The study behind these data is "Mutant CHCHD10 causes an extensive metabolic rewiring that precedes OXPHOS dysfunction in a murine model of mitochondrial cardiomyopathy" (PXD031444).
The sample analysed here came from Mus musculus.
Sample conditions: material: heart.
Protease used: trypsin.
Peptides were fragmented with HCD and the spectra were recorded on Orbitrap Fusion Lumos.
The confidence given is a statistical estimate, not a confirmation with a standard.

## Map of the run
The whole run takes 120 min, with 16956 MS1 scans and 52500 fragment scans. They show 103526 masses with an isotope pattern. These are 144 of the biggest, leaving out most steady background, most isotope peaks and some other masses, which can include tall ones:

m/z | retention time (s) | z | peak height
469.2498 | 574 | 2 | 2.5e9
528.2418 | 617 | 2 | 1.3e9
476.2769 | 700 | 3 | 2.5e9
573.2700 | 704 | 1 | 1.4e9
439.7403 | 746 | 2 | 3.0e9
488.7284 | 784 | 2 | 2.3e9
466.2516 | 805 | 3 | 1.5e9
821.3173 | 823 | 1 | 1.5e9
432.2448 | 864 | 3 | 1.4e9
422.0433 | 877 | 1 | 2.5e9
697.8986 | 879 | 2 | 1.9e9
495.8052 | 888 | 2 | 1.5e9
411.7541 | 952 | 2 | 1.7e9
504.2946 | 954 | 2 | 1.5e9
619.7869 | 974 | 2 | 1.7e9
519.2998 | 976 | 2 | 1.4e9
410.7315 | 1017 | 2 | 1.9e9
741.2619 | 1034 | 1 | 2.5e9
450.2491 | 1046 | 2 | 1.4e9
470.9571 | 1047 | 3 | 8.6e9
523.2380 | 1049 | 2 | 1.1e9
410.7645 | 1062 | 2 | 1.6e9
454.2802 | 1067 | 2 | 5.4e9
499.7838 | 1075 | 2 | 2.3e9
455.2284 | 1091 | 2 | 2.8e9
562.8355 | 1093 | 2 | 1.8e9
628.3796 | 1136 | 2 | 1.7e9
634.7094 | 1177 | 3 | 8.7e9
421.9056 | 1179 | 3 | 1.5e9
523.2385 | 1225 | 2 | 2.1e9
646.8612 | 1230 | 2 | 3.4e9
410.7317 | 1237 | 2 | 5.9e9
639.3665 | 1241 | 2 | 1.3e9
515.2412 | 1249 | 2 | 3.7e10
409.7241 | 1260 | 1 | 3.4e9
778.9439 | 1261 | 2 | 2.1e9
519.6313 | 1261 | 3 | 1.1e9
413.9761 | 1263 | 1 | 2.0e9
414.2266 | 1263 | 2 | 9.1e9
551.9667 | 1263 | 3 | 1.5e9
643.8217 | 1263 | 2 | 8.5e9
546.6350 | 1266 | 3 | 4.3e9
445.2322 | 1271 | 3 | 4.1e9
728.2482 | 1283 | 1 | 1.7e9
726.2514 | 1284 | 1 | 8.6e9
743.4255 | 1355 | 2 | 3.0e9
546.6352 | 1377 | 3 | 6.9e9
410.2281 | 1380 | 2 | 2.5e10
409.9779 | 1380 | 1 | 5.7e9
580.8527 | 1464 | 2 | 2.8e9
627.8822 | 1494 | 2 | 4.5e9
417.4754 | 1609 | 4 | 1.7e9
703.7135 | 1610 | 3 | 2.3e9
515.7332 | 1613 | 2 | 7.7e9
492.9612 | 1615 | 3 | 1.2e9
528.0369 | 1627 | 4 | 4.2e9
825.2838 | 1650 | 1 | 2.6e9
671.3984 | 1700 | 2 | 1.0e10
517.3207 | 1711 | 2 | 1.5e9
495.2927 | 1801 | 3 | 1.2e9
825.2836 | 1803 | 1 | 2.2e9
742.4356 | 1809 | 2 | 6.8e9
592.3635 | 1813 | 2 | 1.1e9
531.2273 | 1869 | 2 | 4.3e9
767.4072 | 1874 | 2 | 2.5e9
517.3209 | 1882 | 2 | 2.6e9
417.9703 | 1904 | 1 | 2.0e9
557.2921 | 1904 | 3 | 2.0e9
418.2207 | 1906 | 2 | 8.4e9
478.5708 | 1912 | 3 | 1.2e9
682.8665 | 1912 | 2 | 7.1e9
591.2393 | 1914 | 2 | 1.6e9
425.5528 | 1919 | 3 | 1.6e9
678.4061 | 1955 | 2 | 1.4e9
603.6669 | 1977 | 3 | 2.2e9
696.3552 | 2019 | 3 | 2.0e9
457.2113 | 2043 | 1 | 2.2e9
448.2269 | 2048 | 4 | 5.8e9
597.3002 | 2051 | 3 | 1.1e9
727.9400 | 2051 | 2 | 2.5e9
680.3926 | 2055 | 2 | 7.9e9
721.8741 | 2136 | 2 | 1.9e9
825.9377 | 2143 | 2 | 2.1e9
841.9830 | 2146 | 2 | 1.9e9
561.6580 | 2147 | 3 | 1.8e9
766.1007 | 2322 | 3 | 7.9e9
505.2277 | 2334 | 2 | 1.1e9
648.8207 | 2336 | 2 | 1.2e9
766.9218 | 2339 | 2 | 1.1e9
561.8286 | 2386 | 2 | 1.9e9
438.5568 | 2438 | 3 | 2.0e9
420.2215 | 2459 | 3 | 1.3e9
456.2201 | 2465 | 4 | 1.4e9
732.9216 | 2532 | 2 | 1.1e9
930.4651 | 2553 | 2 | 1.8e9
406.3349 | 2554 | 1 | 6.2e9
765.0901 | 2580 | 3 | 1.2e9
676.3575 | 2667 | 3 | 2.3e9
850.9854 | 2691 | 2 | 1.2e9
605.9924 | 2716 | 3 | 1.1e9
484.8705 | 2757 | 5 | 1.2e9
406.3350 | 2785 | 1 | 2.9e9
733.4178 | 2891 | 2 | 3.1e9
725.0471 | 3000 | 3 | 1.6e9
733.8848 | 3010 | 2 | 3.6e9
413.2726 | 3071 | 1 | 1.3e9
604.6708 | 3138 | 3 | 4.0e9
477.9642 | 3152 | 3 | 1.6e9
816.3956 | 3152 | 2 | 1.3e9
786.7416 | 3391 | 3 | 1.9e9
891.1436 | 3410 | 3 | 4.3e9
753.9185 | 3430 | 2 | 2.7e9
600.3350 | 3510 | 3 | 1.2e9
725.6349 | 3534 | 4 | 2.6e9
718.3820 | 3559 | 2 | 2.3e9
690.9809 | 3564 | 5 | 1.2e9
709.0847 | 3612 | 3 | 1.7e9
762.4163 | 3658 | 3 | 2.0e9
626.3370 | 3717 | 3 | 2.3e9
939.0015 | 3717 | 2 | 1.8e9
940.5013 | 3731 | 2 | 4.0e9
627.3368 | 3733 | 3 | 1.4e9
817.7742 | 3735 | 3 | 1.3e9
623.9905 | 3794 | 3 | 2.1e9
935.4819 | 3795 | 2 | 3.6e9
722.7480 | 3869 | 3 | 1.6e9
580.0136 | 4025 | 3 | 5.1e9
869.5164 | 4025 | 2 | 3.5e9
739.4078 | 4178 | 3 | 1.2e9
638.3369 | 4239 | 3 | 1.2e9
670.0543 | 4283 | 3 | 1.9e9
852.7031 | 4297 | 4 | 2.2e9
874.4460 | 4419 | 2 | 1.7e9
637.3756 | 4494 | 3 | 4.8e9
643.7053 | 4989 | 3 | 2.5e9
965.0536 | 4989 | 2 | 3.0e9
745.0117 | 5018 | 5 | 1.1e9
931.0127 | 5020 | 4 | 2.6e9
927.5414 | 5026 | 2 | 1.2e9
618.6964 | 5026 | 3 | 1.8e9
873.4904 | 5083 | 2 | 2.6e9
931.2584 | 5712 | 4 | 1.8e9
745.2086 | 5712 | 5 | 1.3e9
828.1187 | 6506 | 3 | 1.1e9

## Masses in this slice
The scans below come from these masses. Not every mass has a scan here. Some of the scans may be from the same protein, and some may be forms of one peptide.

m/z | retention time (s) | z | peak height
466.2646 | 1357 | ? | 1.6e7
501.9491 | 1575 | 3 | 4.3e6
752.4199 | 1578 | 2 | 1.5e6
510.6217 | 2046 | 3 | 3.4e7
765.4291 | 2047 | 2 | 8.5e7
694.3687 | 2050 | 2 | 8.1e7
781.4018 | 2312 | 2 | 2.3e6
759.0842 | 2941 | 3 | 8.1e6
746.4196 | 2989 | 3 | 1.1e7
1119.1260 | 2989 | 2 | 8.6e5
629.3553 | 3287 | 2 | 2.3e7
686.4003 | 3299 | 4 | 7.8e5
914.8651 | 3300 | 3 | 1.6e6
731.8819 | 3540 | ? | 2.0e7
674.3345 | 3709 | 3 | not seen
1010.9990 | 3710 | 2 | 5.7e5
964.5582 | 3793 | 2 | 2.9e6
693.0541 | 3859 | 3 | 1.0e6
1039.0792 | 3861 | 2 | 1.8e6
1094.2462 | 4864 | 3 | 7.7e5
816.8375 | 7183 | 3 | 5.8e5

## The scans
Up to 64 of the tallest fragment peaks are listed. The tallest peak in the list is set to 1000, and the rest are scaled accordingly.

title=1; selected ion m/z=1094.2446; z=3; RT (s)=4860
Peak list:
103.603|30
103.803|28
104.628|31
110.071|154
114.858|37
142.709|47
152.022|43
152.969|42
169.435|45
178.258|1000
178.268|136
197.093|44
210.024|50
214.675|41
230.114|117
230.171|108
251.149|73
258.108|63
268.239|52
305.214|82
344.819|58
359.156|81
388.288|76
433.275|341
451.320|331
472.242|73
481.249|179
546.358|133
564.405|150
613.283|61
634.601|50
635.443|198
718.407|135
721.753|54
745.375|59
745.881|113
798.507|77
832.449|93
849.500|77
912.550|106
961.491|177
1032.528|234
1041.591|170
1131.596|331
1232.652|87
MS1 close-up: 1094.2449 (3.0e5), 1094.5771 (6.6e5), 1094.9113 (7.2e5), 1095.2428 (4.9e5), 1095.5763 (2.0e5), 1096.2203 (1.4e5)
Top candidate: (+304.21)-QLGDNEAVTQEIVGC(+57.02)AHLENYALK(+304.21)
How sure: 99%
Protein: Vacuolar protein sorting-associated protein VTA1 homolog (Vta1, Q9CR26)
Fragment annotation:
110.071,immonium H
230.114,int TQ
251.149,int HL
258.108,int QE
305.214,cleaved tag
359.156,int TQE
433.275,b1+
451.320,y1+
472.242,int TQEI
546.358,b2+
564.405,y2+
635.443,y3+
718.407,b4+
798.507,y4+
832.449,b5+
912.550,y5+
961.491,b6+
1032.528,b7+
1041.591,y6+
1131.596,b8+
1232.652,b9+

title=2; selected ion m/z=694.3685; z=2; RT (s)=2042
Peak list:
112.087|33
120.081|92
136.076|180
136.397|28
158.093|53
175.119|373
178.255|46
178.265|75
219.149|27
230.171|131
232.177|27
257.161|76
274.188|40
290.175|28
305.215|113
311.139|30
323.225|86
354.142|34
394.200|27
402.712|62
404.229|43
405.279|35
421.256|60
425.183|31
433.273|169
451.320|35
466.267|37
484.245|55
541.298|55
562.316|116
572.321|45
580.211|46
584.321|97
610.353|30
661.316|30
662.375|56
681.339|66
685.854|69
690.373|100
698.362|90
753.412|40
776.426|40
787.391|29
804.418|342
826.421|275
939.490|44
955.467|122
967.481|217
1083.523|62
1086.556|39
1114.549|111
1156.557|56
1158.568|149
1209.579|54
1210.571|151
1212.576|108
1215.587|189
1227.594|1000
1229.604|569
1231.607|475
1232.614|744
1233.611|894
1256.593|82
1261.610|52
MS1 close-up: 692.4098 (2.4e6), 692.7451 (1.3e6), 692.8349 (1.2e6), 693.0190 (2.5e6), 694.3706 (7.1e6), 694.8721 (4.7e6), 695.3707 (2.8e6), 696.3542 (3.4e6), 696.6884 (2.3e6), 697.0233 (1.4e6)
Top candidate: (+304.21)-QEQNYFVR
How sure: 99%
Protein: Perilipin-3 (Plin3, Q9DBG5)
Fragment annotation:
112.087,immonium R-NH3
120.081,immonium F
136.076,immonium Y
158.093,y1-NH3+
175.119,y1+
257.161,y2-NH3+
274.188,y2+
305.215,cleaved tag
404.229,y3-NH3+
405.279,a1+
421.256,y3+
425.183,int NYF
433.273,b1+
562.316,b2+
584.321,y4+
662.375,a3+
681.339,y5-NH3+
685.854,precursor-NH3++
690.373,b3+
698.362,y5+
776.426,a4+
787.391,b4-NH3+
804.418,b4+
826.421,y6+
939.490,a5+
955.467,y7+
967.481,b5+
1086.556,a6+
1114.549,b6+

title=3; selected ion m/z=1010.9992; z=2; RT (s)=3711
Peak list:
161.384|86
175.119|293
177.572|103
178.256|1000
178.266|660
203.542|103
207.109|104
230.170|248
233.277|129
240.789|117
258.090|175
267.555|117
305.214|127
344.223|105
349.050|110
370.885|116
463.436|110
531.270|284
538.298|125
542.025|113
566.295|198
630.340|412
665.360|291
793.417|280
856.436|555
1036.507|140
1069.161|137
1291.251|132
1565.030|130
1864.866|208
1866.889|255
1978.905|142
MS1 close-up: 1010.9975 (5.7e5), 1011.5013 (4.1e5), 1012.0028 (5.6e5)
Top candidate: (+304.21)-C(+57.02)TVQGWEPEVPC(+57.02)VR
How sure: 99%
Protein: Complement factor H-related protein C (Cfhr4, Q0KHD3)
Fragment annotation:
175.119,y1+
305.214,cleaved tag
531.270,y4+
538.298,a2+
566.295,b2+
630.340,y5+
665.360,b3+
793.417,b4+
856.436,y7+
1036.507,b6+

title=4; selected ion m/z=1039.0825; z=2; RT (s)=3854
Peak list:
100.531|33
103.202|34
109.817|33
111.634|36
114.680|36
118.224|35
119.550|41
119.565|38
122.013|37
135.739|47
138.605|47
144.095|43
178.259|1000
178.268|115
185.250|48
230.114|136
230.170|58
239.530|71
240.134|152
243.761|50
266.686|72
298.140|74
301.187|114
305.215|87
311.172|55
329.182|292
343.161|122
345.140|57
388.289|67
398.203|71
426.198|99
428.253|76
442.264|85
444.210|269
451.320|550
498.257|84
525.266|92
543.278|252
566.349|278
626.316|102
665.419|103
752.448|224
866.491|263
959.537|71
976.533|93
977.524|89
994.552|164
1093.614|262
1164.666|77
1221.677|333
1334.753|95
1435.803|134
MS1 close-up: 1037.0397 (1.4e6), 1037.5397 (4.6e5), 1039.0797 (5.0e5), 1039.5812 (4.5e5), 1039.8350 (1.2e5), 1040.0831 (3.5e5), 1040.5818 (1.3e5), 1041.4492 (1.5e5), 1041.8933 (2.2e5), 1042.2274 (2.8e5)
Top candidate: VTGAVDVTLGAVQNSVDK(+304.21)
How sure: 99%
Protein: Perilipin-3 (Plin3, Q9DBG5)
Fragment annotation:
230.114,int TGA
240.134,b3-H2O+
301.187,a4+
305.215,cleaved tag
311.172,b4-H2O+
329.182,b4+
343.161,int GAVD
428.253,b5+
451.320,y1+
525.266,b6-H2O+
543.278,b6+
566.349,y2+
665.419,y3+
752.448,y4+
866.491,y5+
976.533,y6-H2O+
977.524,y6-NH3+
994.552,y6+
1093.614,y7+
1164.666,y8+
1221.677,y9+
1334.753,y10+
1435.803,y11+

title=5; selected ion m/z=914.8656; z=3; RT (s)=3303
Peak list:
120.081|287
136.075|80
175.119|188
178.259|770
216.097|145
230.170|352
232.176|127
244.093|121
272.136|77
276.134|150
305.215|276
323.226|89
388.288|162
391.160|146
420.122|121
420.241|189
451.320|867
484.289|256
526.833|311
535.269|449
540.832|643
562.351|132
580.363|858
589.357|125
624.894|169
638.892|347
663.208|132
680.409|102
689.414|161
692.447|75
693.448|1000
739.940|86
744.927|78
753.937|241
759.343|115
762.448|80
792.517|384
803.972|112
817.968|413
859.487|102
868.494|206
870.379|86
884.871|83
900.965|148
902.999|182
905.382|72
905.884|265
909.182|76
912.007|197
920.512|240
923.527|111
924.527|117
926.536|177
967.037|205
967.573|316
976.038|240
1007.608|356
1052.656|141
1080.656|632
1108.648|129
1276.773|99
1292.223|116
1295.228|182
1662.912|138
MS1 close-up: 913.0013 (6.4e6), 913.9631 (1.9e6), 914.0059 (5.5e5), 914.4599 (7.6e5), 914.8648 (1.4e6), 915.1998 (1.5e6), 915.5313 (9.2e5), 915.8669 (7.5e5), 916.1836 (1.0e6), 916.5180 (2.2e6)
Top candidate: (+304.21)-DDK(+304.21)IPVTEQTSQVIEK(+304.21)
How sure: 99%
Protein: Endoplasmic reticulum junction formation protein lunapark (Lnpk, Q7TQ95)
Fragment annotation:
216.097,int SQ
305.215,cleaved tag
420.241,b1+
451.320,y1+
484.289,b3++
535.269,b2+
540.832,b4++
562.351,y2-H2O+
580.363,y2+
589.357,b5++
638.892,b6++
680.409,b7-H2O++
689.414,b7++
693.448,y3+
744.927,b8-H2O++
753.937,b8++
792.517,y4+
817.968,b9++
859.487,b10-H2O++
868.494,b10++
902.999,b11-H2O++
909.182,precursor-NH3+++
912.007,b11++
967.037,b12-H2O++
967.573,b3+
976.038,b12++
1007.608,y6+
1052.656,a4+
1080.656,b4+
1108.648,y7+
1276.773,b6+
1662.912,y12+

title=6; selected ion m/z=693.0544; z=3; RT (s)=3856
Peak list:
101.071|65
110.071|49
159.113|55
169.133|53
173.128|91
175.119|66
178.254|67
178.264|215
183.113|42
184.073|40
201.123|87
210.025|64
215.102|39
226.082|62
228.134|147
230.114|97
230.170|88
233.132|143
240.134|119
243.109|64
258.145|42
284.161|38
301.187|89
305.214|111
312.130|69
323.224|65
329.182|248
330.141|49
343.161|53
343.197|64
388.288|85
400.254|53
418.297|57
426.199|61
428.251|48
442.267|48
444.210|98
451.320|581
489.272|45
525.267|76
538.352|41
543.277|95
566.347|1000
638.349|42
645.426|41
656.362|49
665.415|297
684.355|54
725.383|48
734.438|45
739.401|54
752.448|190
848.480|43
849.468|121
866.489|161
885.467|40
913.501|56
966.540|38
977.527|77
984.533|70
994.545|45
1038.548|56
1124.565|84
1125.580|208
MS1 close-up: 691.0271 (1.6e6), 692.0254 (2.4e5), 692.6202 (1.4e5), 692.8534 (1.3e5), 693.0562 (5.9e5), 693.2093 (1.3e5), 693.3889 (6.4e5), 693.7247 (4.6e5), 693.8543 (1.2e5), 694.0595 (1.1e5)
The same neutral mass as scan 4, at another charge and at about the same time. Recurring here: that scan's b5+, b6+, y1+, y2+, y3+, y4+, y5+ and y6+.
Top candidate: VTGAVDVTLGAVQNSVDK(+304.21)
How sure: 99%
Protein: Perilipin-3 (Plin3, Q9DBG5)
Fragment annotation:
101.071,immonium Q
173.128,a2+
183.113,b2-H2O+
201.123,b2+
215.102,int VD
228.134,int VQ
230.114,int TGA
240.134,b3-H2O+
243.109,int QN
258.145,b3+
301.187,a4+
305.214,cleaved tag
312.130,int QNS-H2O
329.182,b4+
330.141,int QNS
343.161,int GAVD
343.197,int TLGA
400.254,a5+
428.251,b5+
451.320,y1+
525.267,b6-H2O+
543.277,b6+
566.347,y2+
665.415,y3+
725.383,b8-H2O+
734.438,y4-H2O+
752.448,y4+
848.480,y5-H2O+
849.468,y5-NH3+
866.489,y5+
913.501,b10+
977.527,y6-NH3+
984.533,b11+
994.545,y6+

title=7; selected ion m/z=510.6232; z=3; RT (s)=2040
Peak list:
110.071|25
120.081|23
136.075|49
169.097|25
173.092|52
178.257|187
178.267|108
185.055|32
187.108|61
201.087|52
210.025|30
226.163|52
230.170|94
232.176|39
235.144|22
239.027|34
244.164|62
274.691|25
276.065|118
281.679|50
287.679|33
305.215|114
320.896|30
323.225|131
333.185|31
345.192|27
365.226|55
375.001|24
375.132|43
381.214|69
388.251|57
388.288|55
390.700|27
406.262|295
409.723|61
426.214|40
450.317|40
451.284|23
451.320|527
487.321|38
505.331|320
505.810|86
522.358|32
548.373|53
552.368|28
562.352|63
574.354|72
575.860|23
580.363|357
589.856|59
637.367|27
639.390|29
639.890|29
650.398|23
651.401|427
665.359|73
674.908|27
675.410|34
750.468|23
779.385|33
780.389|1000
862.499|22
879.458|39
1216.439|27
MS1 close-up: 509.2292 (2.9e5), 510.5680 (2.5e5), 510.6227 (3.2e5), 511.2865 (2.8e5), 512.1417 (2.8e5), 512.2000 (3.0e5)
Top candidate: (+304.21)-TVC(+57.02)DVAEK(+304.21)
How sure: 99%
Protein: Perilipin-3 (Plin3, Q9DBG5)
Fragment annotation:
173.092,int AE-CO
201.087,int AE
226.163,y1++
276.065,int C(+57.02)D
281.679,y2-H2O++
305.215,cleaved tag
375.132,int VC(+57.02)D
406.262,b1+
451.320,y1+
487.321,b2-H2O+
505.331,b2+
562.352,y2-H2O+
580.363,y2+
637.367,a3+
651.401,y3+
665.359,b3+
750.468,y4+
780.389,b4+
879.458,b5+

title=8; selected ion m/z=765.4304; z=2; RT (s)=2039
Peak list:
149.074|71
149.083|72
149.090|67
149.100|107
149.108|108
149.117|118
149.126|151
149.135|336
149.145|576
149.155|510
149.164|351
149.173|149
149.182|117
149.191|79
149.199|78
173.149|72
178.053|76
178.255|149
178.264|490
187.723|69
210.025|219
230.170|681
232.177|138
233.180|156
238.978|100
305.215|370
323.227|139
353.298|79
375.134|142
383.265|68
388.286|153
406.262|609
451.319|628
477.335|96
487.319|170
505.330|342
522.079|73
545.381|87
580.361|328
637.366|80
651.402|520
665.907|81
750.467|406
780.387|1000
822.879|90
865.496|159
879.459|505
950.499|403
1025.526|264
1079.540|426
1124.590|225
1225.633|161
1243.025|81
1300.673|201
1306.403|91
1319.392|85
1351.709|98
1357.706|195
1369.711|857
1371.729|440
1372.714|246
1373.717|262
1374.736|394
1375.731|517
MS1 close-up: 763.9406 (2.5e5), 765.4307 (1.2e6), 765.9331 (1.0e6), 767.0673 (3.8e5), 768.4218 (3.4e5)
The same neutral mass as scan 7, in a different charge state and at about the same time. Recurring here: that scan's b1+, b2+, b4+, b5+, y1+, y2+, y3+ and y4+.
Top candidate: (+304.21)-TVC(+57.02)DVAEK(+304.21)
How sure: 99%
Protein: Perilipin-3 (Plin3, Q9DBG5)
Fragment annotation:
305.215,cleaved tag
375.134,int VC(+57.02)D
406.262,b1+
451.319,y1+
477.335,a2+
487.319,b2-H2O+
505.330,b2+
580.361,y2+
637.366,a3+
651.402,y3+
750.467,y4+
780.387,b4+
865.496,y5+
879.459,b5+
950.499,b6+
1025.526,y6+
1079.540,b7+
1124.590,y7+

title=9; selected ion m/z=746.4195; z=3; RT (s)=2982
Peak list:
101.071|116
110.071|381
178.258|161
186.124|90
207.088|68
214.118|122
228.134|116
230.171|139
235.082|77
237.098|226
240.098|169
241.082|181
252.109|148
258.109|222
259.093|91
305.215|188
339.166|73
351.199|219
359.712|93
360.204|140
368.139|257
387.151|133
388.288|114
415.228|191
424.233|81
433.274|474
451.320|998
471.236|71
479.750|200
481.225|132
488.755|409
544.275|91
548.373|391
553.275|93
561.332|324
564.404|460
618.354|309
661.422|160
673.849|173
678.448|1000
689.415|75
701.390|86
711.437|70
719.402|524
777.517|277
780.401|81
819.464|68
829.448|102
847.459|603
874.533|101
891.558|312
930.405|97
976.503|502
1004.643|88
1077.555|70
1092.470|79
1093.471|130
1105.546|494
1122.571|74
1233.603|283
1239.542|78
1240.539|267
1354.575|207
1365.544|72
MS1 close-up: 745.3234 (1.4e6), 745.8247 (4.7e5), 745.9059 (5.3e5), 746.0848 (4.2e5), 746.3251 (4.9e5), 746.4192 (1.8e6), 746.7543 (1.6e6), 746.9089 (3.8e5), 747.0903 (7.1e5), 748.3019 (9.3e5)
Top candidate: (+304.21)-QQGTQEEQLNVNLK(+304.21)
How sure: 99%
Protein: Basal cell adhesion molecule (Bcam, Q9R069)
Fragment annotation:
101.071,immonium Q
186.124,int NV-CO
214.118,int NV
228.134,int LN
240.098,int QE-H2O
241.082,int EE-H2O
258.109,int QE
259.093,int EE
305.215,cleaved tag
387.151,int QEE
433.274,b1+
451.320,y1+
561.332,b2+
564.404,y2+
618.354,b3+
661.422,y3-NH3+
678.448,y3+
701.390,b4-H2O+
719.402,b4+
777.517,y4+
819.464,a5+
829.448,b5-H2O+
847.459,b5+
874.533,y5-NH3+
891.558,y5+
976.503,b6+
1004.643,y6+
1077.555,a7+
1105.546,b7+
1233.603,b8+

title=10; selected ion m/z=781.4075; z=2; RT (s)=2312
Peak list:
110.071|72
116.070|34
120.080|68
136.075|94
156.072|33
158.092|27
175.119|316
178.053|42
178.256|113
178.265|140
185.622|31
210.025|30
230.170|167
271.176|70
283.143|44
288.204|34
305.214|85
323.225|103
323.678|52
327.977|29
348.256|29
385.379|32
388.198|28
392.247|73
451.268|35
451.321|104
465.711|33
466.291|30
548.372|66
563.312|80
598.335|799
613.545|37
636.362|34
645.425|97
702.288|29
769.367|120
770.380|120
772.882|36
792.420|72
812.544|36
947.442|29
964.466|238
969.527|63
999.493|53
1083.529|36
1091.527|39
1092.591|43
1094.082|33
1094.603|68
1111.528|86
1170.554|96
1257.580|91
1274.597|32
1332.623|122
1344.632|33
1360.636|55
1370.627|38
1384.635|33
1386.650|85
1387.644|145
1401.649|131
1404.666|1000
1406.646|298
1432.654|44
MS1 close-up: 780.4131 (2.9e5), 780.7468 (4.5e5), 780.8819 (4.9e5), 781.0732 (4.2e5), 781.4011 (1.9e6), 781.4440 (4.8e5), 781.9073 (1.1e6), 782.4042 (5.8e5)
Top candidate: (+304.21)-SGNTQGDFYIR
How sure: 90%
Protein: EGF-containing fibulin-like extracellular matrix protein 2 (Efemp2, Q9WVJ9)
Fragment annotation:
120.080,immonium F
136.075,immonium Y
158.092,y1-NH3+
175.119,y1+
271.176,y2-NH3+
288.204,y2+
305.214,cleaved tag
392.247,b1+
451.268,y3+
563.312,b3+
598.335,y4+
770.380,y6+
772.882,precursor-NH3++
792.420,b5+
947.442,b7-NH3+
964.466,b7+
999.493,y8+
1111.528,b8+
1170.554,y10+
1257.580,b9-NH3+
1274.597,b9+

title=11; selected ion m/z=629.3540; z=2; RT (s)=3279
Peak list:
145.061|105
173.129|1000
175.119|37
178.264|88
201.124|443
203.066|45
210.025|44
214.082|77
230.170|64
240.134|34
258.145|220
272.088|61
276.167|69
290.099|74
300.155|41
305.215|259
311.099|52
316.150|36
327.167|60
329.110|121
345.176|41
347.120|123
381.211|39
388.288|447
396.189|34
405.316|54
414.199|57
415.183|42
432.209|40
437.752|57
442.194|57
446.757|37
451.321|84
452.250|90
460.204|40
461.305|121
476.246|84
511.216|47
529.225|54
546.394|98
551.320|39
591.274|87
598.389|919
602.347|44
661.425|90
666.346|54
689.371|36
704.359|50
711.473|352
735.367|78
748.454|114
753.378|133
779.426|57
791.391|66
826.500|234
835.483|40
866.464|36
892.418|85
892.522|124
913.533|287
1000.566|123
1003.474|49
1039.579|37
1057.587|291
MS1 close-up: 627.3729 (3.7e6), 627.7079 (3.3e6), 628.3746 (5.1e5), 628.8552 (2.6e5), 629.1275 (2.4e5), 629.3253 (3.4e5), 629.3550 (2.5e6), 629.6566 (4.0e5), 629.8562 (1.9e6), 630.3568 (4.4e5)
Top candidate: SLGSSDLK(+304.21)F
How sure: 99%
Protein: 3-hydroxyisobutyryl-CoA hydrolase, mitochondrial (Hibch, Q8QZS1)
Fragment annotation:
145.061,int GS
173.129,a2+
201.124,b2+
203.066,int SD
240.134,b3-H2O+
258.145,b3+
272.088,int SSD-H2O
290.099,int SSD
305.215,cleaved tag
316.150,int SDL
327.167,b4-H2O+
345.176,b4+
347.120,int GSSD
414.199,b5-H2O+
432.209,b5+
529.225,b6-H2O+
546.394,int LK(+304.21)
598.389,y2+
661.425,int DLK(+304.21)
711.473,y3+
748.454,int SDLK(+304.21)
826.500,y4+
913.533,y5+
1000.566,y6+
1039.579,y7-H2O+
1057.587,y7+

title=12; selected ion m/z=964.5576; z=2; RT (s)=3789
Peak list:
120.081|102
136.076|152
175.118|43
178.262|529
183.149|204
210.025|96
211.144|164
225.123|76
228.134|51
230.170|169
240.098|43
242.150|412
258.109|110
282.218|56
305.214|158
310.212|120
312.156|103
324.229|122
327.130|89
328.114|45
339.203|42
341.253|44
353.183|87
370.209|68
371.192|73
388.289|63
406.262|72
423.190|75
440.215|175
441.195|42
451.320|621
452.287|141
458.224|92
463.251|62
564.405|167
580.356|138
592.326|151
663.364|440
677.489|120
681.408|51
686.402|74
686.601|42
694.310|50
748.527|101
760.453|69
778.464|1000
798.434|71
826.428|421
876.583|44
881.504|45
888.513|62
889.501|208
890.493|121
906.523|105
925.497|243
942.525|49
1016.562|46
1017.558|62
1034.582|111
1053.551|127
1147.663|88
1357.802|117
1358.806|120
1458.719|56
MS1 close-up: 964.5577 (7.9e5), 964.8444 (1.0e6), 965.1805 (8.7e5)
Top candidate: LQESLPILQQPTEK(+304.21)
How sure: 99%
Protein: Perilipin-3 (Plin3, Q9DBG5)
Fragment annotation:
183.149,int LP-CO
211.144,int LP
225.123,b2-NH3+
240.098,int QE-H2O
242.150,b2+
258.109,int QE
305.214,cleaved tag
324.229,int LPI
353.183,b3-H2O+
370.209,int LQQ
371.192,b3+
440.215,b4-H2O+
441.195,b4-NH3+
451.320,y1+
452.287,int PILQ
458.224,b4+
681.408,y3+
760.453,y4-H2O+
778.464,y4+
888.513,y5-H2O+
889.501,y5-NH3+
906.523,y5+
1016.562,y6-H2O+
1017.558,y6-NH3+
1034.582,y6+
1147.663,y7+
1357.802,y9+
1358.806,y9+ isotope

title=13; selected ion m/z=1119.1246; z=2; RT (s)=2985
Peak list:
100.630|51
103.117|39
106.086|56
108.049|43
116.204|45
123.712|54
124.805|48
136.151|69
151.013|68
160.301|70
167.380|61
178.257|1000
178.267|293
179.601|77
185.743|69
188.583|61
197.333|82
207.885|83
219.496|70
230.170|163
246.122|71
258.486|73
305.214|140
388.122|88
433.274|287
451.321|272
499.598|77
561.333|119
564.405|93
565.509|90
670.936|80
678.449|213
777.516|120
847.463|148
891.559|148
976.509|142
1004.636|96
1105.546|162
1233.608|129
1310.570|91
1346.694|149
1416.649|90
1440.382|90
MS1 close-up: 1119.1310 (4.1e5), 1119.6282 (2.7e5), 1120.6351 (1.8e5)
Same neutral mass as scan 9, at another charge and at about the same time. The peaks in common include scan 9's b7+, b8+, y1+, y2+, y3+, y4+, y5+ and y6+.
Top candidate: (+304.21)-QQGTQEEQLNVNLK(+304.21)
How sure: 99%
Protein: Basal cell adhesion molecule (Bcam, Q9R069)
Fragment annotation:
305.214,cleaved tag
433.274,b1+
451.321,y1+
561.333,b2+
564.405,y2+
678.449,y3+
777.516,y4+
847.463,b5+
891.559,y5+
976.509,b6+
1004.636,y6+
1105.546,b7+
1233.608,b8+
1346.694,b9+

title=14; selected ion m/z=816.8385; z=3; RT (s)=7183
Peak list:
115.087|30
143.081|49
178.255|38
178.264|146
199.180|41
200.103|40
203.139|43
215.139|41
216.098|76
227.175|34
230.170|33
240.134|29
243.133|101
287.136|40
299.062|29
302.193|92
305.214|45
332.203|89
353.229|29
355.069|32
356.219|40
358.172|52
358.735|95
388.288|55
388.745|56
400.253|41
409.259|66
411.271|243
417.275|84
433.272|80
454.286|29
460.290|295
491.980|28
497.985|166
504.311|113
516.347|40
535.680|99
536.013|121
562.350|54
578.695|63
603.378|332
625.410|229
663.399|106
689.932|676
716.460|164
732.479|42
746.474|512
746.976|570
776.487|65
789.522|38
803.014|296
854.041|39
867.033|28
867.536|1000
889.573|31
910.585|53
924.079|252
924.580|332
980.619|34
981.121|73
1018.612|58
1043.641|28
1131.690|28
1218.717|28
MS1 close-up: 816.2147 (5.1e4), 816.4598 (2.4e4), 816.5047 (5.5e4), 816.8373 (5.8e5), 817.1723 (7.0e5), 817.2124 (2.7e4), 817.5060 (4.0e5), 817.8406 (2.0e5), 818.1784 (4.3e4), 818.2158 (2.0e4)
Top candidate: (+304.21)-QAVITK(+304.21)ELIEIISGAAAL
How sure: 99%
Protein: ATP synthase F(1) complex subunit gamma, mitochondrial (Atp5f1c, Q91VR2)
Fragment annotation:
115.087,int AA-CO
143.081,int AA
199.180,int LI-CO
200.103,int GAA
203.139,y2+
215.139,int IT
216.098,int SGA
227.175,int LI
243.133,int EL
287.136,int SGAA
305.214,cleaved tag
356.219,int ELI
433.272,b1+
504.311,b2+
562.350,int K(+304.21)E
603.378,b3+
625.410,b6++
663.399,int TK(+304.21)E
689.932,b7++
716.460,b4+
746.474,b8++
746.976,b8++ isotope
776.487,int ITK(+304.21)E
803.014,b9++
867.536,b10++
924.079,b11++
924.580,b11++ isotope
980.619,b12++
981.121,b12++ isotope
1043.641,b14-H2O++

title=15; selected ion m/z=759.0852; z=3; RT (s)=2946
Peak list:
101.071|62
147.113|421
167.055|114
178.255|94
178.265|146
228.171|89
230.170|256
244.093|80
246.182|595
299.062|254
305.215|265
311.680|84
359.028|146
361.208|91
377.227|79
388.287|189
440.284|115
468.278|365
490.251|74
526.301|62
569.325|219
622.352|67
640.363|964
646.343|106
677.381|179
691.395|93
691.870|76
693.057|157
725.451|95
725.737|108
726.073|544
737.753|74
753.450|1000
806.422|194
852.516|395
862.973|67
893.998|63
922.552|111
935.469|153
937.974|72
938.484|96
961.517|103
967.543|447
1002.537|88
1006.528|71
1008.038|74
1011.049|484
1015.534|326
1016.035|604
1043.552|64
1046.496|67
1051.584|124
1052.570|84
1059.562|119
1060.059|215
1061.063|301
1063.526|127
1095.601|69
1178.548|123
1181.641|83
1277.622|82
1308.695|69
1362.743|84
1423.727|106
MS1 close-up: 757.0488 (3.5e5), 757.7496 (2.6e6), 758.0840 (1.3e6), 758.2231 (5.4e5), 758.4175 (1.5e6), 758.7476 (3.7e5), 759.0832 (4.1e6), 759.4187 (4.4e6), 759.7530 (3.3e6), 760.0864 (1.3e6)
Top candidate: none found

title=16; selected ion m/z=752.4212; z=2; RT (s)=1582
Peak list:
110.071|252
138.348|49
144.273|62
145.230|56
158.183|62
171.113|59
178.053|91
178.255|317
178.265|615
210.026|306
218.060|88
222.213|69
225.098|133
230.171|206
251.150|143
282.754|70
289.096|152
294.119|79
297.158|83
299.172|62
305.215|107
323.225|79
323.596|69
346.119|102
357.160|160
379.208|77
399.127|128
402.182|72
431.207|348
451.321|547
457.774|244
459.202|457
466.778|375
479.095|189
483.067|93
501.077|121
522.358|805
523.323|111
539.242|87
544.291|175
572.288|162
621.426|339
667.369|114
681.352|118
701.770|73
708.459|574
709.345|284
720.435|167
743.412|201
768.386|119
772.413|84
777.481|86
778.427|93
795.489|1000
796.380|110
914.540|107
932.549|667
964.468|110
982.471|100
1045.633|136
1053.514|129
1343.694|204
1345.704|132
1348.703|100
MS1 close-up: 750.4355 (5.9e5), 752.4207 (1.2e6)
Top candidate: GLC(+57.02)GAIHSSVAK(+304.21)
How sure: 99%
Protein: ATP synthase F(1) complex subunit gamma, mitochondrial (Atp5f1c, Q91VR2)
Fragment annotation:
110.071,immonium H
171.113,b2+
218.060,int C(+57.02)G
225.098,int HS
251.150,int IH
289.096,int C(+57.02)GA
305.215,cleaved tag
379.208,int GAIH
402.182,int LC(+57.02)GA
431.207,a5+
451.321,y1+
457.774,y6-H2O++
459.202,b5+
466.778,y6++
522.358,y2+
523.323,y7++
544.291,a6+
572.288,b6+
621.426,y3+
667.369,y10++
681.352,a7+
708.459,y4+
709.345,b7+
743.412,precursor-H2O++
768.386,a8+
777.481,y5-H2O+
795.489,y5+
796.380,b8+
914.540,y6-H2O+
932.549,y6+
964.468,b10-H2O+
982.471,b10+
1045.633,y7+
1053.514,b11+

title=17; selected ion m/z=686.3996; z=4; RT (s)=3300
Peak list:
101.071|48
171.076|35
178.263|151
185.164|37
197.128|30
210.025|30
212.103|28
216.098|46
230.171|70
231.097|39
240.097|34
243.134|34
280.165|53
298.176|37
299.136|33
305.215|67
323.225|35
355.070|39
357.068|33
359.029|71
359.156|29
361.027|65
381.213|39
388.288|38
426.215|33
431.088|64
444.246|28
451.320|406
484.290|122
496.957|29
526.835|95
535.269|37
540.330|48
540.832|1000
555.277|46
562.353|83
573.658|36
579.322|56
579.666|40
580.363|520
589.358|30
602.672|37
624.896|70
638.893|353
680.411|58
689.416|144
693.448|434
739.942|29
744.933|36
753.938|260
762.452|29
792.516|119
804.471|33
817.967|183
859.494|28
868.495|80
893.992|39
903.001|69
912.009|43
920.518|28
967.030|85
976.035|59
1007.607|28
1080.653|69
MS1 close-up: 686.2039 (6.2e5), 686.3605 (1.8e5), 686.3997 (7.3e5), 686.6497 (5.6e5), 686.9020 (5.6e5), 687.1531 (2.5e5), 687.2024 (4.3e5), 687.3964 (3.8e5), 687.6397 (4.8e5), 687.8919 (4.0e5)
Same neutral mass as scan 5, in a different charge state and at about the same time. The peaks in common include scan 5's b10++, b11++, b12++, y1+, y2+, y3+, y4+ and y6+.
Top candidate: (+304.21)-DDK(+304.21)IPVTEQTSQVIEK(+304.21)
How sure: 99%
Protein: Endoplasmic reticulum junction formation protein lunapark (Lnpk, Q7TQ95)
Fragment annotation:
101.071,immonium Q
197.128,int PV
216.098,int SQ
231.097,int TE
243.134,int IE
280.165,int PVT-H2O
298.176,int PVT
305.215,cleaved tag
359.156,int TEQ
451.320,y1+
484.290,b3++
535.269,b2+
540.832,b4++
555.277,int PVTEQ
562.353,y2-H2O+
580.363,y2+
589.358,b5++
638.893,b6++
680.411,b7-H2O++
689.416,b7++
693.448,y3+
744.933,b8-H2O++
753.938,b8++
792.516,y4+
817.967,b9++
868.495,b10++
903.001,b11-H2O++
912.009,b11++
967.030,b12-H2O++
976.035,b12++
1007.607,y6+
1080.653,b4+

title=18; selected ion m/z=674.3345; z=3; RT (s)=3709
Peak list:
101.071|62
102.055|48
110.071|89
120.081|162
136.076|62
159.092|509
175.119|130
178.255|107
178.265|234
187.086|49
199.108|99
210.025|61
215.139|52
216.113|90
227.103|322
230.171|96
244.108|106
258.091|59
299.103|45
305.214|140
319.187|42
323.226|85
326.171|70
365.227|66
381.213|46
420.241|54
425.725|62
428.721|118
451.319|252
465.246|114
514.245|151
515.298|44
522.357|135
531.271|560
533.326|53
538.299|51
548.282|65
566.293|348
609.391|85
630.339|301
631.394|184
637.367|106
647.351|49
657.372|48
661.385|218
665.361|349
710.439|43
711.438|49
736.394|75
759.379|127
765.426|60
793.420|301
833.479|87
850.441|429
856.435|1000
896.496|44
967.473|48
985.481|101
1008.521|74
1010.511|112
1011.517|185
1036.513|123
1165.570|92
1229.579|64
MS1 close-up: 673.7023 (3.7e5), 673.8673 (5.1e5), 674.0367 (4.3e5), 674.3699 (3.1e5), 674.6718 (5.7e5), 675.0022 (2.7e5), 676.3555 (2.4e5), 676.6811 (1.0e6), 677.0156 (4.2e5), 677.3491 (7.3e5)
Same neutral mass as scan 3, at another charge and at about the same time. The peaks in common include scan 3's b2+, b3+, b4+, b6+, y1+, y4+, y5+ and y7+.
Top candidate: (+304.21)-C(+57.02)TVQGWEPEVPC(+57.02)VR
How sure: 99%
Protein: Complement factor H-related protein C (Cfhr4, Q0KHD3)
Fragment annotation:
101.071,immonium Q
102.055,immonium E
159.092,immonium W
175.119,y1+
199.108,int EP-CO
216.113,int GW-CO
227.103,int EP
244.108,int GW
258.091,int PC(+57.02)
305.214,cleaved tag
326.171,int PEV
428.721,y7++
465.246,b1+
514.245,y4-NH3+
531.271,y4+
538.299,a2+
548.282,b2-H2O+
566.293,b2+
630.339,y5+
637.367,a3+
647.351,b3-H2O+
665.361,b3+
759.379,y6+
765.426,a4+
793.420,b4+
850.441,b5+
856.435,y7+
967.473,y8-H2O+
985.481,y8+
1008.521,a6+
1036.513,b6+
1165.570,b7+
Probable co-eluting peptide: (+304.21)-DLQFSDIGETSAK(+304.21) (3+, m/z 673.70): y1+ 451.319, y2+ 522.357, b2+ 533.326, y3+ 609.391, b3+ 661.385, y4+ 710.439, y6+ 896.496, b6+ 1010.511

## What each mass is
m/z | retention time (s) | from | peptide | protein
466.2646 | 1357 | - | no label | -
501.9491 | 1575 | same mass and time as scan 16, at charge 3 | GLC(+57.02)GAIHSSVAK(+304.21) | Atp5f1c
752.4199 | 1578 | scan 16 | GLC(+57.02)GAIHSSVAK(+304.21) | Atp5f1c
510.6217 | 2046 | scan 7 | (+304.21)-TVC(+57.02)DVAEK(+304.21) | Plin3
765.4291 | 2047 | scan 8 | (+304.21)-TVC(+57.02)DVAEK(+304.21) | Plin3
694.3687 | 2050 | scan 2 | (+304.21)-QEQNYFVR | Plin3
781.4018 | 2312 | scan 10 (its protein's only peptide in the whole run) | (+304.21)-SGNTQGDFYIR | Efemp2 (rests on one peptide)
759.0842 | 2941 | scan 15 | no label | -
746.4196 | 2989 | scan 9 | (+304.21)-QQGTQEEQLNVNLK(+304.21) | Bcam
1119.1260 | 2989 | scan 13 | (+304.21)-QQGTQEEQLNVNLK(+304.21) | Bcam
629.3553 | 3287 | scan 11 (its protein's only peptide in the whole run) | SLGSSDLK(+304.21)F | Hibch (rests on one peptide)
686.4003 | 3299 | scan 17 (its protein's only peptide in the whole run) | (+304.21)-DDK(+304.21)IPVTEQTSQVIEK(+304.21) | Lnpk (rests on one peptide)
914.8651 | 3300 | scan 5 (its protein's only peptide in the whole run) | (+304.21)-DDK(+304.21)IPVTEQTSQVIEK(+304.21) | Lnpk (rests on one peptide)
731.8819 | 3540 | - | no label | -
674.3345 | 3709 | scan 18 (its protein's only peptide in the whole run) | (+304.21)-C(+57.02)TVQGWEPEVPC(+57.02)VR | Cfhr4 (rests on one peptide)
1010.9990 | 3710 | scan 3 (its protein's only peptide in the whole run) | (+304.21)-C(+57.02)TVQGWEPEVPC(+57.02)VR | Cfhr4 (rests on one peptide)
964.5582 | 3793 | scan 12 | LQESLPILQQPTEK(+304.21) | Plin3
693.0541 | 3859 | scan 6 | VTGAVDVTLGAVQNSVDK(+304.21) | Plin3
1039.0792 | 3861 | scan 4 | VTGAVDVTLGAVQNSVDK(+304.21) | Plin3
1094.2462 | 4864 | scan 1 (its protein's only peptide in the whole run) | (+304.21)-QLGDNEAVTQEIVGC(+57.02)AHLENYALK(+304.21) | Vta1 (rests on one peptide)
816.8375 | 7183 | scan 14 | (+304.21)-QAVITK(+304.21)ELIEIISGAAAL | Atp5f1c

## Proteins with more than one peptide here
- Scans 2, 4, 6, 7, 8 and 12: 4 peptides of Perilipin-3 (Plin3, Q9DBG5). These scans cover residues 58-65, 103-116, 151-168 and 235-242 of its 437 residues.
- Scans 14 and 16: 2 peptides of ATP synthase F(1) complex subunit gamma, mitochondrial (Atp5f1c, Q91VR2). These scans cover residues 101-112 and 280-297 of its 298 residues.